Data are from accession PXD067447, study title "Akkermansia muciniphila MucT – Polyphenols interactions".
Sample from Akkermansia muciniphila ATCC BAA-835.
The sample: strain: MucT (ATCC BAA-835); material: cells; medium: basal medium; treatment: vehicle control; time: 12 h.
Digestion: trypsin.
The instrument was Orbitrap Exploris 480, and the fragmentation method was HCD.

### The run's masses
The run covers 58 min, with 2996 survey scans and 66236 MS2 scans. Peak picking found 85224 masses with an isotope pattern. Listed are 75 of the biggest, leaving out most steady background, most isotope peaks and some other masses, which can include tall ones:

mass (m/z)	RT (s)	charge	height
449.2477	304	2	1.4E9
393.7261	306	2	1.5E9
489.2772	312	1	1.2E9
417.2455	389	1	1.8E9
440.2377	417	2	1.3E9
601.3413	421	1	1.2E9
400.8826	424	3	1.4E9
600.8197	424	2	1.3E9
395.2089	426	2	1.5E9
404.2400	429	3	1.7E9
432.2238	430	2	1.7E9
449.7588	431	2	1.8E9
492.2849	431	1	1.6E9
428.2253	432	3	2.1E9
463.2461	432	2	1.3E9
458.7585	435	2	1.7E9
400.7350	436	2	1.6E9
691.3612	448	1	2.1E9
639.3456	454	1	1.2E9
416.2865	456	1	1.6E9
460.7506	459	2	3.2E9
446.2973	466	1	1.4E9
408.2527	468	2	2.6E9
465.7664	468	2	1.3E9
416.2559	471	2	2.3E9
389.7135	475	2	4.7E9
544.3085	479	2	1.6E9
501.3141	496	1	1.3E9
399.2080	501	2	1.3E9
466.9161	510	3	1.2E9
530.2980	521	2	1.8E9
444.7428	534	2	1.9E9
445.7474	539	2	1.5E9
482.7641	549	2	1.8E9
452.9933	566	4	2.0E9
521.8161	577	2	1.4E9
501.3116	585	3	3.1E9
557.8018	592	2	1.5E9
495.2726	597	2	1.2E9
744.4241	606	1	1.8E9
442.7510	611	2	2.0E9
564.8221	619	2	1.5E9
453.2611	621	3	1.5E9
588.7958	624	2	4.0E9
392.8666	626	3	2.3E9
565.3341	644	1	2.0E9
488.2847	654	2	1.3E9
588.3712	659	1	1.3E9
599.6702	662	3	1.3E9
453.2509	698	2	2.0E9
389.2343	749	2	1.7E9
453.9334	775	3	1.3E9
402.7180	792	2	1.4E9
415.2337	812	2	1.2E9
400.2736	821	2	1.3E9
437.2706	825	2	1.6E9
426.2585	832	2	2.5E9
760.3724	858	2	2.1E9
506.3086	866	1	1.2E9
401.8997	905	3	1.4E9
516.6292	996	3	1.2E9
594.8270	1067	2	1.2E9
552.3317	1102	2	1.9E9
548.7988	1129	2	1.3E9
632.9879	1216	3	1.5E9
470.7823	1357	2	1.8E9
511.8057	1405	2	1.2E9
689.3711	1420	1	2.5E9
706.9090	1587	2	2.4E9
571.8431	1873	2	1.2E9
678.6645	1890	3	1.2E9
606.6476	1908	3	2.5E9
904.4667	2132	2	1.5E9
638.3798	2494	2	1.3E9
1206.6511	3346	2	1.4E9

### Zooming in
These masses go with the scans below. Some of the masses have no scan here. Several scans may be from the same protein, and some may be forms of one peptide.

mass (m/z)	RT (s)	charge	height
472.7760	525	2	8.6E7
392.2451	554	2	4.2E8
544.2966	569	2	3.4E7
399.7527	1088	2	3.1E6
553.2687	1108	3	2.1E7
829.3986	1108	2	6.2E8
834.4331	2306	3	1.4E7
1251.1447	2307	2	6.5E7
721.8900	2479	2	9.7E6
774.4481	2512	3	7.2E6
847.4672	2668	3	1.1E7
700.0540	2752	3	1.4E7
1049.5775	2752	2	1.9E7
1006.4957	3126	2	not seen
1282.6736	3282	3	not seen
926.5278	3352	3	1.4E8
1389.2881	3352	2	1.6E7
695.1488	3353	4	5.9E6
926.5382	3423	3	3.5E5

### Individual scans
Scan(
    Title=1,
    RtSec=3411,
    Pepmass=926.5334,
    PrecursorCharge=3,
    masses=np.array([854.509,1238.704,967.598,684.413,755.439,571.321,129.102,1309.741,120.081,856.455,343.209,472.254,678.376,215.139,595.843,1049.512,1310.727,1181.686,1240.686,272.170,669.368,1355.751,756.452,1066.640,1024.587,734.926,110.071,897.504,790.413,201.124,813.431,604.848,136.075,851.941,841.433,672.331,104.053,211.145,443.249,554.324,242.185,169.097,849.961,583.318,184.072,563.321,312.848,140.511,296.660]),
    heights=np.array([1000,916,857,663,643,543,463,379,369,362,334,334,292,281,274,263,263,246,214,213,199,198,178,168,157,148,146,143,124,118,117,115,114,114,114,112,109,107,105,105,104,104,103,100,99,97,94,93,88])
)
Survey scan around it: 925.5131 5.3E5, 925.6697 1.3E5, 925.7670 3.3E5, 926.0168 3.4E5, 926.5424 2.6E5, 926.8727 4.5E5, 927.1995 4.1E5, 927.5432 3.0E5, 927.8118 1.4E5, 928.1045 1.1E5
Shortlist:
#1 ITDLKLPSGVTTELAGDVIVAIVEAPR - 0.90
Assigned peaks: int. AP = 169.097, int. VT = 201.124, int. LP = 211.145, b2 = 215.139, int. LK = 242.185, y2 = 272.170, y3 = 343.209, b4 = 443.249, y4 = 472.254, b5-NH3 = 554.324, b11++ = 563.321, y5 = 571.321, b12-H2O++ = 604.848, b13-H2O++ = 669.368, b13++ = 678.376, y6 = 684.413, b14++ = 734.926, y7 = 755.439, y8 = 854.509, b17++ = 856.455, y9 = 967.598, b10 = 1024.587, y11 = 1181.686, y12 = 1238.704, y13 = 1309.741, b13 = 1355.751

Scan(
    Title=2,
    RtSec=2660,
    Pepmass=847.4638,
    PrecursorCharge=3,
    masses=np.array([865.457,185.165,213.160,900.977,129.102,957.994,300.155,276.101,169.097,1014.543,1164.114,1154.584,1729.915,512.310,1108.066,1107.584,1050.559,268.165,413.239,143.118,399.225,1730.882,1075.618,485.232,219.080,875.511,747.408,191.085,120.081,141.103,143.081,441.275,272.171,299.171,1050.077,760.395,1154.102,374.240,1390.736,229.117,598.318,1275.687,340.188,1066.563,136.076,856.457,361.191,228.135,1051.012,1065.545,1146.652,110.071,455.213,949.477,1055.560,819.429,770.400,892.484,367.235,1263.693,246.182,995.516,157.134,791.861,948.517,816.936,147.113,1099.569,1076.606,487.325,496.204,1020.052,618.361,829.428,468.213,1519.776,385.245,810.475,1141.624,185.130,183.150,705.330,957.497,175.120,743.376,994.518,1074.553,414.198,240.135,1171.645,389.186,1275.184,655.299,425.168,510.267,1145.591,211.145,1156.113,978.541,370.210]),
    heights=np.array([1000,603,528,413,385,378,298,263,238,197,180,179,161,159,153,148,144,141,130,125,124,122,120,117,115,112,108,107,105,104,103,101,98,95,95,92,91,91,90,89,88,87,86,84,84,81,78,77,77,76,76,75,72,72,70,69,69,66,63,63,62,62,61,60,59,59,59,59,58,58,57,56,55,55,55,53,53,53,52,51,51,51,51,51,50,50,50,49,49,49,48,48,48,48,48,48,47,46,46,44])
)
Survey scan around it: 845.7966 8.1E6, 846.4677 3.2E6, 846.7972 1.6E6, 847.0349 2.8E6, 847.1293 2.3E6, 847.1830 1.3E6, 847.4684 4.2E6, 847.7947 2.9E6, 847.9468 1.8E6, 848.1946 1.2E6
Shortlist:
#1 LVLDALNAPLEDEASLKEMIQVK selected as M+1 - 0.99
Assigned peaks: y1-H2O = 129.102, int. AP-CO = 141.103, y1 = 147.113, int. AL-CO = 157.134, int. AP = 169.097, int. PL-CO = 183.150, int. AL = 185.130, a2 = 185.165, int. PL = 211.145, b2 = 213.160, int. LN = 228.135, int. LD = 229.117, y2 = 246.182, int. ALN = 299.171, int. LDA = 300.155, int. PLE = 340.188, int. ALNA = 370.210, y3 = 374.240, int. KEM = 389.186, int. VLDA = 399.225, int. LDAL = 413.239, int. DALN = 414.198, b4 = 441.275, int. PLED = 455.213, y4 = 487.325, b5 = 512.310, y5 = 618.361, int. PLEDEA = 655.299, y6 = 747.408, y13++ = 760.395, b8 = 810.475, y14++ = 816.936, y15-H2O++ = 856.457, y15++ = 865.457, y7 = 875.511, y16++ = 900.977, y17-NH3++ = 949.477, y17++ = 957.994, y18++ = 1014.543, y19++ = 1050.077, b20-H2O++ = 1074.553, y9 = 1075.618, y20++ = 1107.584, y10 = 1146.652, y21++ = 1164.114, y11 = 1275.687, y12 = 1390.736, y13 = 1519.776, y15 = 1729.915

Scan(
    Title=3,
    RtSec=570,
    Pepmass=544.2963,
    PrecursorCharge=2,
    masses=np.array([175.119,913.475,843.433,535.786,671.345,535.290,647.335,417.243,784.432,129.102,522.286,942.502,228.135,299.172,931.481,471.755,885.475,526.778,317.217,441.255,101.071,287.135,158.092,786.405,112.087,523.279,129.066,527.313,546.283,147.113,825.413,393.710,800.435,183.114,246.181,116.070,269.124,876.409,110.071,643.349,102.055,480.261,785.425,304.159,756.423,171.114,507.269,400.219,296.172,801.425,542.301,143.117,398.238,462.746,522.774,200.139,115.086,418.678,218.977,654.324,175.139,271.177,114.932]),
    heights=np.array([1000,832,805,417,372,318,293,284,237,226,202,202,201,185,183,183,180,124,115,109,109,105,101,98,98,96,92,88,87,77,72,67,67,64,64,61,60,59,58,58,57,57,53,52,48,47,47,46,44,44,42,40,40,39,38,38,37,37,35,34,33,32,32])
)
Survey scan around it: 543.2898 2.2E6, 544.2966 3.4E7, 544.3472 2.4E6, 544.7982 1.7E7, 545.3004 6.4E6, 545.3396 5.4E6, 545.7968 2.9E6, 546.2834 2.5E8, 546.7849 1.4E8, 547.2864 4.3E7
Shortlist:
#1 GAVGRTELER - 0.99
Assigned peaks: a2 = 101.071, imm. E = 102.055, imm. R-NH3 = 112.087, b2 = 129.066, int. AV-CO = 143.117, y1-NH3 = 158.092, int. AV = 171.114, y1 = 175.119, a3 = 200.139, b3 = 228.135, y2-NH3 = 287.135, y2 = 304.159, y6-NH3++ = 393.710, y3-NH3 = 400.219, y3 = 417.243, b5 = 441.255, y8-NH3++ = 471.755, y8++ = 480.261, y9-NH3++ = 507.269, precursor-H2O++ = 535.290, precursor-NH3++ = 535.786, b6 = 542.301, y4 = 546.283, a7 = 643.349, y5 = 647.335, b7-NH3 = 654.324, b7 = 671.345, b8 = 784.432, y6-H2O = 785.425, y6-NH3 = 786.405, y7-NH3 = 843.433, a9 = 885.475, b9 = 913.475, y8-NH3 = 942.502

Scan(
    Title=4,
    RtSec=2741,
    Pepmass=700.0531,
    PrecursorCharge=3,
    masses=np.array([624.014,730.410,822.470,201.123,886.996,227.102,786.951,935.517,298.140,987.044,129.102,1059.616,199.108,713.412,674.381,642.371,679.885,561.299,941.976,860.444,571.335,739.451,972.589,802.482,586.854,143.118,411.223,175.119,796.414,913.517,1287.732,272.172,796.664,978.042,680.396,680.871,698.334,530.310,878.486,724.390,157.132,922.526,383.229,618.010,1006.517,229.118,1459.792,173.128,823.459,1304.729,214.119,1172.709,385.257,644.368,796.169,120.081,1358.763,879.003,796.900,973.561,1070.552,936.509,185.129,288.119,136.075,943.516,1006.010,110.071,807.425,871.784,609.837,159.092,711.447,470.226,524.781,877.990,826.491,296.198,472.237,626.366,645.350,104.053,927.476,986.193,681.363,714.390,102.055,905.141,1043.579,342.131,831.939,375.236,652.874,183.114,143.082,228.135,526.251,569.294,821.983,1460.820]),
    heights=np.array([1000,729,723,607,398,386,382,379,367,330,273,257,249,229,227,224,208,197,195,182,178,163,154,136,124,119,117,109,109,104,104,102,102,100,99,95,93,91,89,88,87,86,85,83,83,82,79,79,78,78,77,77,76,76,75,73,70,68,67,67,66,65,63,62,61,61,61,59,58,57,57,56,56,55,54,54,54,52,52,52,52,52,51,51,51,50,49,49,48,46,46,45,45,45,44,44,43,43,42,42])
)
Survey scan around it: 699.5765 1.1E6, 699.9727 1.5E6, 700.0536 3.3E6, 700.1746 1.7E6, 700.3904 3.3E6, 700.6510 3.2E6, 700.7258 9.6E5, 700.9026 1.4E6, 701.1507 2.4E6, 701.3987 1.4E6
Shortlist:
#1 DLPEAITADISGLKLGESLR - 0.99
Assigned peaks: imm. E = 102.055, int. AI-CO = 157.132, y1 = 175.119, int. AI = 185.129, int. PE-CO = 199.108, a2 = 201.123, int. PE = 227.102, b2 = 229.118, int. TAD = 288.119, int. PEA = 298.140, y3 = 375.236, int. LPEA = 411.223, b5 = 526.251, y10++ = 530.310, y5 = 561.299, y11++ = 586.854, y18+++ = 624.014, y12++ = 644.368, y6 = 674.381, y13++ = 679.885, y14++ = 730.410, y15++ = 786.951, y7 = 802.482, y16++ = 822.470, y17-H2O++ = 877.990, y17-NH3++ = 878.486, y17++ = 886.996, y18++ = 935.517, y9 = 972.589, y10 = 1059.616, y11 = 1172.709, y12 = 1287.732, y13 = 1358.763
Looks chimeric with: LREGLGIPVGIIHSSLGGSEIAAWLPR [z=4] - y2 = 272.172, y3 = 385.257, y4 = 571.335, b6 = 626.366, y5 = 642.371, y6 = 713.412, b7 = 739.451, y7 = 826.491

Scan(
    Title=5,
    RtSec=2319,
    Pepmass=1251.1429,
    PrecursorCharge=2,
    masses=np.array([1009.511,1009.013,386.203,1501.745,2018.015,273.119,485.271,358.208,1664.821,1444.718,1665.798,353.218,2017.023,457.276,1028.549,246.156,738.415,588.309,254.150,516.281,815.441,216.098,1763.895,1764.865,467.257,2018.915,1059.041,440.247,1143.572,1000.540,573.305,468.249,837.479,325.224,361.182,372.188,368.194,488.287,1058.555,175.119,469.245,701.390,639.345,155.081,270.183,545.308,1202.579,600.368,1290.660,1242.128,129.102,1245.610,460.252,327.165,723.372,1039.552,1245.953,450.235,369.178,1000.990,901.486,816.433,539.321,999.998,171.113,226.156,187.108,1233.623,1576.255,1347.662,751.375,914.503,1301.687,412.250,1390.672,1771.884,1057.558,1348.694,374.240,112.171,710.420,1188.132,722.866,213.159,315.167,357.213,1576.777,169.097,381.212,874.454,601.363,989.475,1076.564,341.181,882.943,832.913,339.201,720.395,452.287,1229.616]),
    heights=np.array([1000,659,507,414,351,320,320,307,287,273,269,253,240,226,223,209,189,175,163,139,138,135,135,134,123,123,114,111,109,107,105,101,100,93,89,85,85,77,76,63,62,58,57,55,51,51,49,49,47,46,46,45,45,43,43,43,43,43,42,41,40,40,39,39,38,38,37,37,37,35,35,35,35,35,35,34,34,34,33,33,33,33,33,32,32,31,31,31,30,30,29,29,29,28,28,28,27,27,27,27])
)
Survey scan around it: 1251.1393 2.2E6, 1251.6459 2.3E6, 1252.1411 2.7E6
Shortlist:
#1 SQGLVPGVVYGPGFDNVNIQVDAR - 0.99
Assigned peaks: int. PG = 155.081, int. GL = 171.113, y1 = 175.119, int. LV = 213.159, b2 = 216.098, y2 = 246.156, int. VPG = 254.150, int. GLV = 270.183, b3 = 273.119, int. VPGV = 353.218, a4 = 358.208, y3 = 361.182, b4-H2O = 368.194, b4-NH3 = 369.178, b4 = 386.203, a5 = 457.276, y4 = 460.252, b5-H2O = 467.257, b5-NH3 = 468.249, b5 = 485.271, int. PGVVY = 516.281, int. PGVVYG = 573.305, y5 = 588.309, b7 = 639.345, y6 = 701.390, a8 = 710.420, b8-H2O = 720.395, y13++ = 722.866, y13++ isotope = 723.372, b8 = 738.415, y14++ = 751.375, y7 = 815.441, y15++ = 832.913, b9 = 837.479, y8 = 914.503, y19-H2O++ = 999.998, b10 = 1000.540, y19++ = 1009.013, y19++ isotope = 1009.511, y9 = 1028.549, b11-H2O = 1039.552, b11 = 1057.558, y20++ = 1058.555, y10 = 1143.572, precursor-H2O++ = 1242.128, y11 = 1290.660, y12 = 1347.662, y13 = 1444.718, y14 = 1501.745, y15 = 1664.821, y16 = 1763.895, y19 = 2017.023, y19 isotope = 2018.015

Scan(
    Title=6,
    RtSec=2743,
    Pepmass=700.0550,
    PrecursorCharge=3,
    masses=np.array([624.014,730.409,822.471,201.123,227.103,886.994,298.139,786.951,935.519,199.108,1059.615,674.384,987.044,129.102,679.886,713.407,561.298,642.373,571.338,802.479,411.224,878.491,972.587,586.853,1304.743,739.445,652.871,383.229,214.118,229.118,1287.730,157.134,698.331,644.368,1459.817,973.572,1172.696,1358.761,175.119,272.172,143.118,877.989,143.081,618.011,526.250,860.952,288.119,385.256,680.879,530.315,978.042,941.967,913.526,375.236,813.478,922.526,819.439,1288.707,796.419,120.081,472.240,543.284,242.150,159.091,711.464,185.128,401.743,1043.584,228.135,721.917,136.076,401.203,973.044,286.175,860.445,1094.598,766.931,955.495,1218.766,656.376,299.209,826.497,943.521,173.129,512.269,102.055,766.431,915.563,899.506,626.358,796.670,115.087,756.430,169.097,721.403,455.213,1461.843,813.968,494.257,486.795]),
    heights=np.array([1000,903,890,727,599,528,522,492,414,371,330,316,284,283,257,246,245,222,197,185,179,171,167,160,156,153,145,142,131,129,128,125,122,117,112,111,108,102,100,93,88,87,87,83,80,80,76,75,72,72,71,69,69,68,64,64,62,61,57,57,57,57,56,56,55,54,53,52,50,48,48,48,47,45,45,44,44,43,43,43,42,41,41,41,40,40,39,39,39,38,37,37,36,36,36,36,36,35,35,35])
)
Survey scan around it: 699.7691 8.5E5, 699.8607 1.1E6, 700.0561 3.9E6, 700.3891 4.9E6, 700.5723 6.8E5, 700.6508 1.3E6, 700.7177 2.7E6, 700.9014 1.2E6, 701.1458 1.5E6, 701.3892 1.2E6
The same precursor as scan 4 and at about the same time. Shared peaks include that scan's y13, y13++, y14++, y15++, y16++, y17++, y18++ and y18+++.
Shortlist:
#1 DLPEAITADISGLKLGESLR - 0.99
Assigned peaks: imm. E = 102.055, int. AI-CO = 157.134, y1 = 175.119, int. AI = 185.128, int. PE-CO = 199.108, a2 = 201.123, int. PE = 227.103, b2 = 229.118, int. AIT = 286.175, int. TAD = 288.119, int. PEA = 298.139, int. GLK = 299.209, y3 = 375.236, int. ITAD = 401.203, y7++ = 401.743, int. LPEA = 411.224, b4 = 455.213, y9++ = 486.795, int. PEAIT = 512.269, b5 = 526.250, y10++ = 530.315, y5-H2O = 543.284, y5 = 561.298, y11++ = 586.853, y18+++ = 624.014, y12++ = 644.368, y6-H2O = 656.376, y6 = 674.384, y13++ = 679.886, y14-H2O++ = 721.403, y14++ = 730.409, y15++ = 786.951, y7 = 802.479, y16++ = 822.471, y17-H2O++ = 877.989, y17-H2O++ isotope = 878.491, y17++ = 886.994, y8 = 915.563, y18++ = 935.519, y9 = 972.587, y10 = 1059.615, y11 = 1172.696, y12 = 1287.730, y13 = 1358.761, y14 = 1459.817
Looks chimeric with: LREGLGIPVGIIHSSLGGSEIAAWLPR [z=4] - y2 = 272.172, y3 = 385.256, y4 = 571.338, b6 = 626.358, y5 = 642.373, y6 = 713.407, b7 = 739.445, y7 = 826.497

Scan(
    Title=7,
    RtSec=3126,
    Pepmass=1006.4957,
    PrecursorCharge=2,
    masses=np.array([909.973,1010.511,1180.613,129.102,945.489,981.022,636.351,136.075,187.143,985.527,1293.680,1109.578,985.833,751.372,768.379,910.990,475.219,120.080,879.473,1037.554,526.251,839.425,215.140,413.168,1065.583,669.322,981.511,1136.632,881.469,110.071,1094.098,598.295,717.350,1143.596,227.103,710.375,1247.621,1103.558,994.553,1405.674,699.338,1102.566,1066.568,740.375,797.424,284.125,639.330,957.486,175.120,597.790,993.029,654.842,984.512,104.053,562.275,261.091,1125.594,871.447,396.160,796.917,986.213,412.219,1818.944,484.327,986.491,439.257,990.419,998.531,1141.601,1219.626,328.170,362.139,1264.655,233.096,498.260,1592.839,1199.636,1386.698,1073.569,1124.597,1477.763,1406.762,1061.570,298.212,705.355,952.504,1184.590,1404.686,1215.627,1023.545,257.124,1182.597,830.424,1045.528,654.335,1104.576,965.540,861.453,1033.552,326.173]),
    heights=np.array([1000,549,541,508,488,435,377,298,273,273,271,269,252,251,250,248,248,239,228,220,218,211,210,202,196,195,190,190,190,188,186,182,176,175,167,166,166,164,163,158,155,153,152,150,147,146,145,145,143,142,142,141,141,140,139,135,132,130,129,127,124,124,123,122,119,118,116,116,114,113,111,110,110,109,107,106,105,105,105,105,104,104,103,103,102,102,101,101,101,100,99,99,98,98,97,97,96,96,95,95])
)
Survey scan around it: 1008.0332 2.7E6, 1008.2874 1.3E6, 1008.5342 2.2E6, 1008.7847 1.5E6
Shortlist: none found

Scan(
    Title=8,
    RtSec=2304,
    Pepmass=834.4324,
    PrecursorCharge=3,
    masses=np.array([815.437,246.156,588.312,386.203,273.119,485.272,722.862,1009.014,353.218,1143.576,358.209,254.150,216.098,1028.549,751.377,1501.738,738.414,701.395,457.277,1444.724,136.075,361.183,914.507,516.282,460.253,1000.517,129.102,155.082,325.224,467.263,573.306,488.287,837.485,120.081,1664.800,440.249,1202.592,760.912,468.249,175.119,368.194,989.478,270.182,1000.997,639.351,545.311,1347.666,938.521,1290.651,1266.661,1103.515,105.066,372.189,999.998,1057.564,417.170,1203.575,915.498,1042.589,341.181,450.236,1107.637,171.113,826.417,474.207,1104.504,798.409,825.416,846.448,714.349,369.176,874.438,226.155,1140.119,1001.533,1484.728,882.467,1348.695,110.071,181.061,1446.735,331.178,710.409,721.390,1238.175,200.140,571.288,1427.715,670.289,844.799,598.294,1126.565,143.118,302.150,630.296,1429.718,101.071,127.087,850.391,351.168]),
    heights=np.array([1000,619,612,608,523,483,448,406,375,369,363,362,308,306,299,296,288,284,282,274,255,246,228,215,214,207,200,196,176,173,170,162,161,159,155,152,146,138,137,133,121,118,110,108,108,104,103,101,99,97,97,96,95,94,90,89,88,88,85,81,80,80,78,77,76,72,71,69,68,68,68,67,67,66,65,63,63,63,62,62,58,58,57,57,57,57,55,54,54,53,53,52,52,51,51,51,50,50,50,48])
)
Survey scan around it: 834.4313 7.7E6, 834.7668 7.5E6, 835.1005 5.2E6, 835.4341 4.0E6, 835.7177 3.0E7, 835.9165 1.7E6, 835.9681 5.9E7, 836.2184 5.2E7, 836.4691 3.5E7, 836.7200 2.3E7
The same neutral mass as scan 5, at another charge and at about the same time. Shared peaks include that scan's y11, y12, y13, y13++, y14, y14++, y15 and y19++.
Shortlist:
#1 SQGLVPGVVYGPGFDNVNIQVDAR - 0.99
Assigned peaks: imm. Q = 101.071, imm. F = 120.081, int. PG-CO = 127.087, imm. Y = 136.075, int. GL-CO = 143.118, int. PG = 155.082, int. GL = 171.113, y1 = 175.119, b2 = 216.098, y2 = 246.156, int. VPG = 254.150, int. GLV = 270.182, b3 = 273.119, int. PGF = 302.150, int. VPGV = 353.218, a4 = 358.209, y3 = 361.183, b4-H2O = 368.194, b4-NH3 = 369.176, b4 = 386.203, a5 = 457.277, y4 = 460.253, b5-H2O = 467.263, b5-NH3 = 468.249, b5 = 485.272, int. PGVVY = 516.282, y5-NH3 = 571.288, int. PGVVYG = 573.306, y5 = 588.312, b7 = 639.351, y6 = 701.395, y13-NH3++ = 714.349, b8-NH3 = 721.390, y13++ = 722.862, b8 = 738.414, y14++ = 751.377, y7-NH3 = 798.409, y7 = 815.437, b9 = 837.485, y8 = 914.507, y19-H2O++ = 999.998, y19++ = 1009.014, y9 = 1028.549, b11 = 1057.564, y10 = 1143.576, y11 = 1290.651, y12 = 1347.666, y13 = 1444.724, y14 = 1501.738, y15 = 1664.800

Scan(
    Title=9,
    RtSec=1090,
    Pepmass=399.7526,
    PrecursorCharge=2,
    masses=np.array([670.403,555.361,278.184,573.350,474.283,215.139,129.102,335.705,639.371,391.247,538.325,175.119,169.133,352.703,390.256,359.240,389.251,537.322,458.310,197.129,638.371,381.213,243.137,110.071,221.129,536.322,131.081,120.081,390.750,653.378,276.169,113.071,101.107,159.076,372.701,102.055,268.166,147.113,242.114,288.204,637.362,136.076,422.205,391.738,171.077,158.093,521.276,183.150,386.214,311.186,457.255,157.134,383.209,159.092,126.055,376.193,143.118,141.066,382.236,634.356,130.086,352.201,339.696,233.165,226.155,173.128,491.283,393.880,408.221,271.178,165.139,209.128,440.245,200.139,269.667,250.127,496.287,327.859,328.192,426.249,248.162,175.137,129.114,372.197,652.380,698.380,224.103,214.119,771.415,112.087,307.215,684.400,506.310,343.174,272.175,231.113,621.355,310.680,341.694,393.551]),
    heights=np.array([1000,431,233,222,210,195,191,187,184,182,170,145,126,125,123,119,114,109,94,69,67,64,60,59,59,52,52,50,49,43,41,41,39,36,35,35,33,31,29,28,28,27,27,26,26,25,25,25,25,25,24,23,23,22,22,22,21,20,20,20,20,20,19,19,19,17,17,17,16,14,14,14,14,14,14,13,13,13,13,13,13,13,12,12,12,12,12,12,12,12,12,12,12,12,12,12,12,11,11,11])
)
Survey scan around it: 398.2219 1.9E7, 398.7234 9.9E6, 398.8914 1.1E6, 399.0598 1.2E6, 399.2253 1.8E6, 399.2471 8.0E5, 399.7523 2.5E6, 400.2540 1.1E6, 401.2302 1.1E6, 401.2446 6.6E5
Shortlist: unassigned

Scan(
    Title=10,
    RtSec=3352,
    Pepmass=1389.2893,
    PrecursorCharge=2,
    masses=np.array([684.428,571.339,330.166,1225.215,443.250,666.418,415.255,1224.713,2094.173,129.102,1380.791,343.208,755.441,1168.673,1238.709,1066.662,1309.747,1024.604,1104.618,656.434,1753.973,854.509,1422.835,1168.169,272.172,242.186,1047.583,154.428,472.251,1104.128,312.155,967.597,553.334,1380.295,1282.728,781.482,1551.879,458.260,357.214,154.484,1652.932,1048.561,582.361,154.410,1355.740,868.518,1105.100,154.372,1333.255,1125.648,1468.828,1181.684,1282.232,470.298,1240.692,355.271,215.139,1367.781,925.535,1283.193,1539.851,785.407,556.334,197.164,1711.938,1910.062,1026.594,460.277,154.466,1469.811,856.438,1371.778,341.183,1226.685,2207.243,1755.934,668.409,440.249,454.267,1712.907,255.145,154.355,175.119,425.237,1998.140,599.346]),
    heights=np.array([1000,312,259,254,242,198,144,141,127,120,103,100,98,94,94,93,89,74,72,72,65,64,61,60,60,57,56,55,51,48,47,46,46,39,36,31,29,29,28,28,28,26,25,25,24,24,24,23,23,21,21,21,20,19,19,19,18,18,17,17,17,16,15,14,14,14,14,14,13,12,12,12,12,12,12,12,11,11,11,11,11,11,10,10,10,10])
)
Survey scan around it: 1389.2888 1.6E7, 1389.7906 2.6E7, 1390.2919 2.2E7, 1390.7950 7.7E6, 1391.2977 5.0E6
Same neutral mass as scan 1, at another charge. Recurring here: that scan's y3, y4, y7, y8, y9, y11, y12 and y13.
Shortlist:
#1 ITDLKLPSGVTTELAGDVIVAIVEAPR - 0.99
Assigned peaks: y1 = 175.119, b2 = 215.139, int. LK = 242.186, y2-NH3 = 255.145, y2 = 272.172, b3-H2O = 312.155, b3 = 330.166, int. PSGV = 341.183, y3 = 343.208, int. LKL = 355.271, int. DLK = 357.214, a4 = 415.255, b4-H2O = 425.237, b4 = 443.250, int. TDLK = 458.260, int. DLKL = 470.298, y4 = 472.251, b5-H2O = 553.334, b5 = 571.339, a6 = 656.434, b6-H2O = 666.418, b6 = 684.428, y7 = 755.441, b7 = 781.482, y8 = 854.509, b8 = 868.518, b9 = 925.535, y9 = 967.597, b10 = 1024.604, b21++ = 1047.583, y10 = 1066.662, b22++ = 1104.128, b11 = 1125.648, y23++ = 1168.169, y23++ isotope = 1168.673, y11 = 1181.684, y24++ = 1224.713, y24++ isotope = 1225.215, y12 = 1238.709, y25++ = 1282.232, y25++ isotope = 1282.728, y13 = 1309.747, b13 = 1355.740, precursor-H2O++ = 1380.295, precursor-H2O++ isotope = 1380.791, y14 = 1422.835, b14 = 1468.828, b15 = 1539.851, y15 = 1551.879, y16 = 1652.932, y17 = 1753.973, y19 = 1910.062, b21 = 2094.173, b22 = 2207.243

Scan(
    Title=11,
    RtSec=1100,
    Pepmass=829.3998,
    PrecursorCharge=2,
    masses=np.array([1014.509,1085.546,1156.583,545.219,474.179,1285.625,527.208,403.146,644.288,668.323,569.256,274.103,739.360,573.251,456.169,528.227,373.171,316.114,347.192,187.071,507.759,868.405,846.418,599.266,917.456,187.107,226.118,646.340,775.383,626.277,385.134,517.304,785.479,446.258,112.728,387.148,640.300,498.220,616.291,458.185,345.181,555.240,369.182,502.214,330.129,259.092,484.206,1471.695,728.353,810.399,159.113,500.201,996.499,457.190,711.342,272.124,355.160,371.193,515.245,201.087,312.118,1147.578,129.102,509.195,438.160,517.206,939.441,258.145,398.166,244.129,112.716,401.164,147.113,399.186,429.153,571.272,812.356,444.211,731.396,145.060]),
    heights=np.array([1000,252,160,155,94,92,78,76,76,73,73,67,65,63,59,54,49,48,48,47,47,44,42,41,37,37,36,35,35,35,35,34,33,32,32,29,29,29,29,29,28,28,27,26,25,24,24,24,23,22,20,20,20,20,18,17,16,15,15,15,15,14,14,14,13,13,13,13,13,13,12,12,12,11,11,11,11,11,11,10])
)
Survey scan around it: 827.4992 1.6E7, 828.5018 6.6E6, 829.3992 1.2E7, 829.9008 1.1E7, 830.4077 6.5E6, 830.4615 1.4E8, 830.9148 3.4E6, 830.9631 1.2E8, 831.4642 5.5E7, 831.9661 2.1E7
Shortlist:
#1 VSGEEAAPAAEEAVAEK - 0.99
Assigned peaks: y1-H2O = 129.102, int. SG = 145.060, y1 = 147.113, a2 = 159.113, int. GE = 187.071, b2 = 187.107, int. EA = 201.087, b3-H2O = 226.118, b3 = 244.129, y2-H2O = 258.145, int. EE = 259.092, int. EAA = 272.124, int. SGE = 274.103, int. EEA-H2O = 312.118, int. GEE = 316.114, int. EEA = 330.129, y3 = 347.192, b4-H2O = 355.160, int. EAVA = 371.193, b4 = 373.171, int. GEEA = 387.148, int. EEAA = 401.164, int. SGEE = 403.146, y4 = 446.258, b5-H2O = 484.206, int. PAAEE = 498.220, b5 = 502.214, y10++ = 507.759, b6-H2O = 555.240, int. PAAEEA = 569.256, b6 = 573.251, a7 = 616.291, b7-H2O = 626.277, b7 = 644.288, y6 = 646.340, y7 = 775.383, y8 = 846.418, y9 = 917.456, y10-H2O = 996.499, y10 = 1014.509, y11 = 1085.546, y12 = 1156.583, y13 = 1285.625, y15 = 1471.695

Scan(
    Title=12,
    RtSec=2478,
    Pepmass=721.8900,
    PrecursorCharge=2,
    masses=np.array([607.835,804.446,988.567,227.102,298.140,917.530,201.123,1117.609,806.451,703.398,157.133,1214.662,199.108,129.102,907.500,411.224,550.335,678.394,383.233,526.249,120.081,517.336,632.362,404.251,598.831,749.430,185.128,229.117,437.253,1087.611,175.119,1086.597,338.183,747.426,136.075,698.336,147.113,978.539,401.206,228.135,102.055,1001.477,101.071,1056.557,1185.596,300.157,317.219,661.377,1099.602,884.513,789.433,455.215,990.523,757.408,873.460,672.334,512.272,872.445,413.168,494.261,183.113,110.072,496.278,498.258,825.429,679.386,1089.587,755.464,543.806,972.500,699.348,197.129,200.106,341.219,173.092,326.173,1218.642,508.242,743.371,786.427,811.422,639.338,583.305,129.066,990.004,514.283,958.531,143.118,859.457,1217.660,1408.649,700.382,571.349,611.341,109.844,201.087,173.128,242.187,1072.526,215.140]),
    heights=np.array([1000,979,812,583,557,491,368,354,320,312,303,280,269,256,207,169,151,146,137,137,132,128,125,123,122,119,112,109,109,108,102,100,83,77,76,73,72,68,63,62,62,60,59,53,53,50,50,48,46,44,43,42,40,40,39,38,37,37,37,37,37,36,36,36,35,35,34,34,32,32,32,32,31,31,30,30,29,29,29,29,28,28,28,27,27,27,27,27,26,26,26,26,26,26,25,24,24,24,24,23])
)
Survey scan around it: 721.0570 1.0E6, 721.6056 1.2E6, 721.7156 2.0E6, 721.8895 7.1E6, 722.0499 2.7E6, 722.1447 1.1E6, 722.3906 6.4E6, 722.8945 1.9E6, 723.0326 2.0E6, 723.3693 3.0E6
Compared with scan 4, the neutral mass is about 655.37 Da lighter. Shared peaks include that scan's b2 and b5. Shifted by that mass: scan 4's y7 to 147.113 (y1 here), y9 to 317.219 (y3 here), y10 to 404.251 (y4 here), y11 to 517.336 (y5 here), y12 to 632.362 (y6 here).
Shortlist:
#1 DLPEAITADISGLK - 0.99
Assigned peaks: imm. E = 102.055, y1-H2O = 129.102, y1 = 147.113, int. TA = 173.092, int. IT-H2O = 197.129, int. PE-CO = 199.108, int. EA = 201.087, a2 = 201.123, int. IT = 215.140, int. PE = 227.102, b2 = 229.117, y2-H2O = 242.187, int. PEA = 298.140, y3 = 317.219, b3 = 326.173, y4 = 404.251, int. LPEA = 411.224, b4 = 455.215, a5 = 498.258, b5-H2O = 508.242, int. PEAIT = 512.272, y5 = 517.336, b5 = 526.249, int. PEAITA = 583.305, y12-H2O++ = 598.831, y12++ = 607.835, a6 = 611.341, y6 = 632.362, b6 = 639.338, y7 = 703.398, y8 = 804.446, b8 = 811.422, y9 = 917.530, y10 = 988.567, y11-H2O = 1099.602, y11 = 1117.609, y12 = 1214.662
Looks chimeric with: AIDTLKLEGDEATGAQIVYR [z=3] - y1 = 175.119, b2 = 185.128, b3 = 300.157, y2 = 338.183, b4 = 401.206, y3 = 437.253, y4 = 550.335, y5 = 678.394, y6 = 749.430, b7 = 755.464, y7 = 806.451, b8 = 884.513, y8 = 907.500, y9 = 978.539, b10 = 1056.557, b11 = 1185.596

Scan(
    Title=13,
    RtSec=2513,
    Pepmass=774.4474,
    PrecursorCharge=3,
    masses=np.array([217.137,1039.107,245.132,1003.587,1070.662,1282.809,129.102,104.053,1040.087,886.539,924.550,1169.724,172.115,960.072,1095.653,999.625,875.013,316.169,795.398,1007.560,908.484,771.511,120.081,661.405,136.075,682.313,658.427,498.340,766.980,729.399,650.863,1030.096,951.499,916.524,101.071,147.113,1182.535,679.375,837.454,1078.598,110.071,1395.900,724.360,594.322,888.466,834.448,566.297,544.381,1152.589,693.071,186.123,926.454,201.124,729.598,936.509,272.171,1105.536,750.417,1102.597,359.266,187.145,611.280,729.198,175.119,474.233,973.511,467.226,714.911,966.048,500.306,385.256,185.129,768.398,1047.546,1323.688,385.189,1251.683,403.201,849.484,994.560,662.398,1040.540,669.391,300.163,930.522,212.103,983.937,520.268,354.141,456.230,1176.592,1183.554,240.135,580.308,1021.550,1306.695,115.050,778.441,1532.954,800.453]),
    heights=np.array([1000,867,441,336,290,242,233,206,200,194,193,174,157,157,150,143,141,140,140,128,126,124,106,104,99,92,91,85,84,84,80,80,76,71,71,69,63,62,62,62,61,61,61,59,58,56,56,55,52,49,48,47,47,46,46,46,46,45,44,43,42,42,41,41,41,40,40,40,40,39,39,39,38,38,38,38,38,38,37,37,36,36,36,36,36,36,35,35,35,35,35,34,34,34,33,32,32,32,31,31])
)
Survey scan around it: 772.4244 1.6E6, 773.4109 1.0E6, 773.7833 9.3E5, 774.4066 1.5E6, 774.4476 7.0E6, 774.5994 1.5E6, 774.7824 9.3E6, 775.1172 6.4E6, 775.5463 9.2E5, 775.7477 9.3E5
Shortlist:
#1 MLASAVSEHILVALDINGKIVK - 0.99
Assigned peaks: imm. M = 104.053, imm. H = 110.071, y1-H2O = 129.102, y1 = 147.113, int. LA = 185.129, int. GK = 186.123, a2 = 217.137, b2 = 245.132, b3 = 316.169, int. SEH = 354.141, y3 = 359.266, b4-H2O = 385.189, b4 = 403.201, b5-H2O = 456.230, int. SEHI = 467.226, b5 = 474.233, b10++ = 520.268, y5 = 544.381, y6 = 658.427, y19+++ = 669.391, y20+++ = 693.071, y14++ = 766.980, y7 = 771.511, y16++ = 875.013, y8 = 886.539, y17++ = 924.550, b9 = 926.454, y18++ = 960.072, y9 = 999.625, y19++ = 1003.587, y20-H2O++ = 1030.096, y20++ = 1039.107, y10 = 1070.662, y21++ = 1095.653, y11 = 1169.724, b12 = 1251.683, y12 = 1282.809, y13 = 1395.900, y14 = 1532.954

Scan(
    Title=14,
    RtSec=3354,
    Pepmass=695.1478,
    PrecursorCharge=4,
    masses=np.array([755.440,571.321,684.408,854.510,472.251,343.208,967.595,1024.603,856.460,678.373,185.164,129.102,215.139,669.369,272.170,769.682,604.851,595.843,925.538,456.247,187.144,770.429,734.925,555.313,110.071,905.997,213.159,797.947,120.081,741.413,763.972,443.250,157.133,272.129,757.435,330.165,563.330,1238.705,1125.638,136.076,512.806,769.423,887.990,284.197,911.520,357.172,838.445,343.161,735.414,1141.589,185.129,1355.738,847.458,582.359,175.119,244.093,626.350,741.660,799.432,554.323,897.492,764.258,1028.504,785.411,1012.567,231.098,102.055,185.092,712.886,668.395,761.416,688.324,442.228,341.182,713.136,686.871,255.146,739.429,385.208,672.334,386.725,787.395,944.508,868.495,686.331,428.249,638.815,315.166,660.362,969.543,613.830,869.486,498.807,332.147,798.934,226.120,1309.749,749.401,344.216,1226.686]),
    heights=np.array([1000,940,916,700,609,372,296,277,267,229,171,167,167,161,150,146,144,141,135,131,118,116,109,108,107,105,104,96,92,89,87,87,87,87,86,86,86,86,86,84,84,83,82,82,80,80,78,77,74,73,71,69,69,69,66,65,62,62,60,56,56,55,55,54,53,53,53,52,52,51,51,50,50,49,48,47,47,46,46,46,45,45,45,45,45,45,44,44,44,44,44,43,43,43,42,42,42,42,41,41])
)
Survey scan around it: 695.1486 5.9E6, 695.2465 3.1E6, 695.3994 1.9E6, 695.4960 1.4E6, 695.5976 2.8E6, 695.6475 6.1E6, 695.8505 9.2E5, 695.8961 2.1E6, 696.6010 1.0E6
The same neutral mass as scan 10, at another charge and at about the same time. The peaks in common include that scan's y2, y3, y4, y7, y8, y9, y12 and y13.
Shortlist:
#1 ITDLKLPSGVTTELAGDVIVAIVEAPR - 0.99
Assigned peaks: imm. E = 102.055, int. LA-CO = 157.133, y1 = 175.119, int. PS = 185.092, int. LA = 185.129, int. VI-CO = 185.164, a2 = 187.144, int. VI = 213.159, b2 = 215.139, int. TE = 231.098, int. AGD = 244.093, y2-NH3 = 255.146, y2 = 272.170, int. IVA = 284.197, b3 = 330.165, int. TTE = 332.147, int. PSGV = 341.182, int. AGDV = 343.161, y3 = 343.208, int. GDVI = 385.208, int. PSGVT = 442.228, b4 = 443.250, y4 = 472.251, b10++ = 512.806, b5-NH3 = 554.323, b11++ = 563.330, y5 = 571.321, b12-H2O++ = 604.851, b13-H2O++ = 669.369, b13++ = 678.373, y6 = 684.408, b14++ = 734.925, y7 = 755.440, b15++ = 770.429, b16++ = 798.934, b16++ isotope = 799.432, b17-H2O++ = 847.458, y8 = 854.510, b17++ = 856.460, y17-H2O++ = 868.495, b18-NH3++ = 897.492, b18++ = 905.997, b9 = 925.538, y9 = 967.595, b10 = 1024.603, b11 = 1125.638, b12 = 1226.686, y12 = 1238.705, y13 = 1309.749, b13 = 1355.738

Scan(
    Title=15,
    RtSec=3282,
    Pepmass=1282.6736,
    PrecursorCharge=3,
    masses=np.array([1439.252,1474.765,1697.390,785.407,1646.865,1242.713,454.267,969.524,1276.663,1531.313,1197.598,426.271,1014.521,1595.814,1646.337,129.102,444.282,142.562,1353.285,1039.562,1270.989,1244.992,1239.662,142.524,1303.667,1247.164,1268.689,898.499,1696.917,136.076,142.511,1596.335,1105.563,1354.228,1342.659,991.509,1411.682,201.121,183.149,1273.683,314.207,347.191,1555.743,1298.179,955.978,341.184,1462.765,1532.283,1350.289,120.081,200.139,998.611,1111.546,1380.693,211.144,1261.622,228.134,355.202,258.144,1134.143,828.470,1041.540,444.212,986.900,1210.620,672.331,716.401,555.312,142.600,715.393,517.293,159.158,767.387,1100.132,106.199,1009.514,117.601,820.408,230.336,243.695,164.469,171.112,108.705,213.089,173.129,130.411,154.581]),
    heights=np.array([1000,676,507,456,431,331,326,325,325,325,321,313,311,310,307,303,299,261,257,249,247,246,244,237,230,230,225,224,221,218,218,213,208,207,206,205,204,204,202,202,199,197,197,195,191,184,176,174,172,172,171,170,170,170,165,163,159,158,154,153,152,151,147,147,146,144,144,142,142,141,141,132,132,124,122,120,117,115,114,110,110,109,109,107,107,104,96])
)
Shortlist:
#1 LPSGVTTELAGDVIVAIVEAPRVSGEEAAPAAEEAVAEK - 0.90
Assigned peaks: y1-H2O = 129.102, a2 = 183.149, b2 = 211.144, y2-H2O = 258.144, int. PSGV = 341.184, y3 = 347.191, b4 = 355.202, a5 = 426.271, b5 = 454.267, y5 = 517.293, b6 = 555.312, b8-H2O = 767.387, b8 = 785.407, y17-H2O++ = 820.408, b9 = 898.499, y19++ = 955.978, b10 = 969.524, y20++ = 991.509, y10 = 1014.521, y22++ = 1105.563, y24++ = 1197.598, y25++ = 1247.164, precursor-H2O+++ = 1276.663, y26++ = 1303.667, y29++ = 1439.252, y30++ = 1474.765, y31++ = 1531.313, y32++ = 1595.814, y33++ = 1646.337

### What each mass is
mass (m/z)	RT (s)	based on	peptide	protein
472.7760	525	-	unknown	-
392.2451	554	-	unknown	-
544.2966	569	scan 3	GAVGRTELER	MotA/TolQ/ExbB proton channel (B2UN68)
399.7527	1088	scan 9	unknown	-
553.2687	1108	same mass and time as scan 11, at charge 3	VSGEEAAPAAEEAVAEK	rplY
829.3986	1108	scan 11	VSGEEAAPAAEEAVAEK	rplY
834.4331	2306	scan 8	SQGLVPGVVYGPGFDNVNIQVDAR	rplY
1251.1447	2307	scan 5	SQGLVPGVVYGPGFDNVNIQVDAR	rplY
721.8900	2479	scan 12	DLPEAITADISGLK	rplY
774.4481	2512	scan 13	MLASAVSEHILVALDINGKIVK	rplY
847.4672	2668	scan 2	LVLDALNAPLEDEASLKEMIQVK selected as M+1	MotA/TolQ/ExbB proton channel (B2UN68)
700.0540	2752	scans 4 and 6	DLPEAITADISGLKLGESLR	rplY
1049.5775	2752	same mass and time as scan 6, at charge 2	DLPEAITADISGLKLGESLR	rplY
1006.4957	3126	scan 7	unknown	-
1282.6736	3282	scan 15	LPSGVTTELAGDVIVAIVEAPRVSGEEAAPAAEEAVAEK	rplY
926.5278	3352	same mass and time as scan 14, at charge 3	ITDLKLPSGVTTELAGDVIVAIVEAPR	rplY
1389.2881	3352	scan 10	ITDLKLPSGVTTELAGDVIVAIVEAPR	rplY
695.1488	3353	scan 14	ITDLKLPSGVTTELAGDVIVAIVEAPR	rplY
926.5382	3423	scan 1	ITDLKLPSGVTTELAGDVIVAIVEAPR	rplY

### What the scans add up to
- Scans 1, 4, 5, 6, 8, 10, 11, 12, 13, 14 and 15: 7 peptides of Large ribosomal subunit protein bL25 (rplY, B2UL21). These scans cover residues 24-47, 52-73 and 138-201 of its 201 residues.
- Scans 2 and 3: 2 peptides of MotA/TolQ/ExbB proton channel (Amuc_1865, B2UN68). These scans cover residues 61-70 and 82-104 of its 210 residues.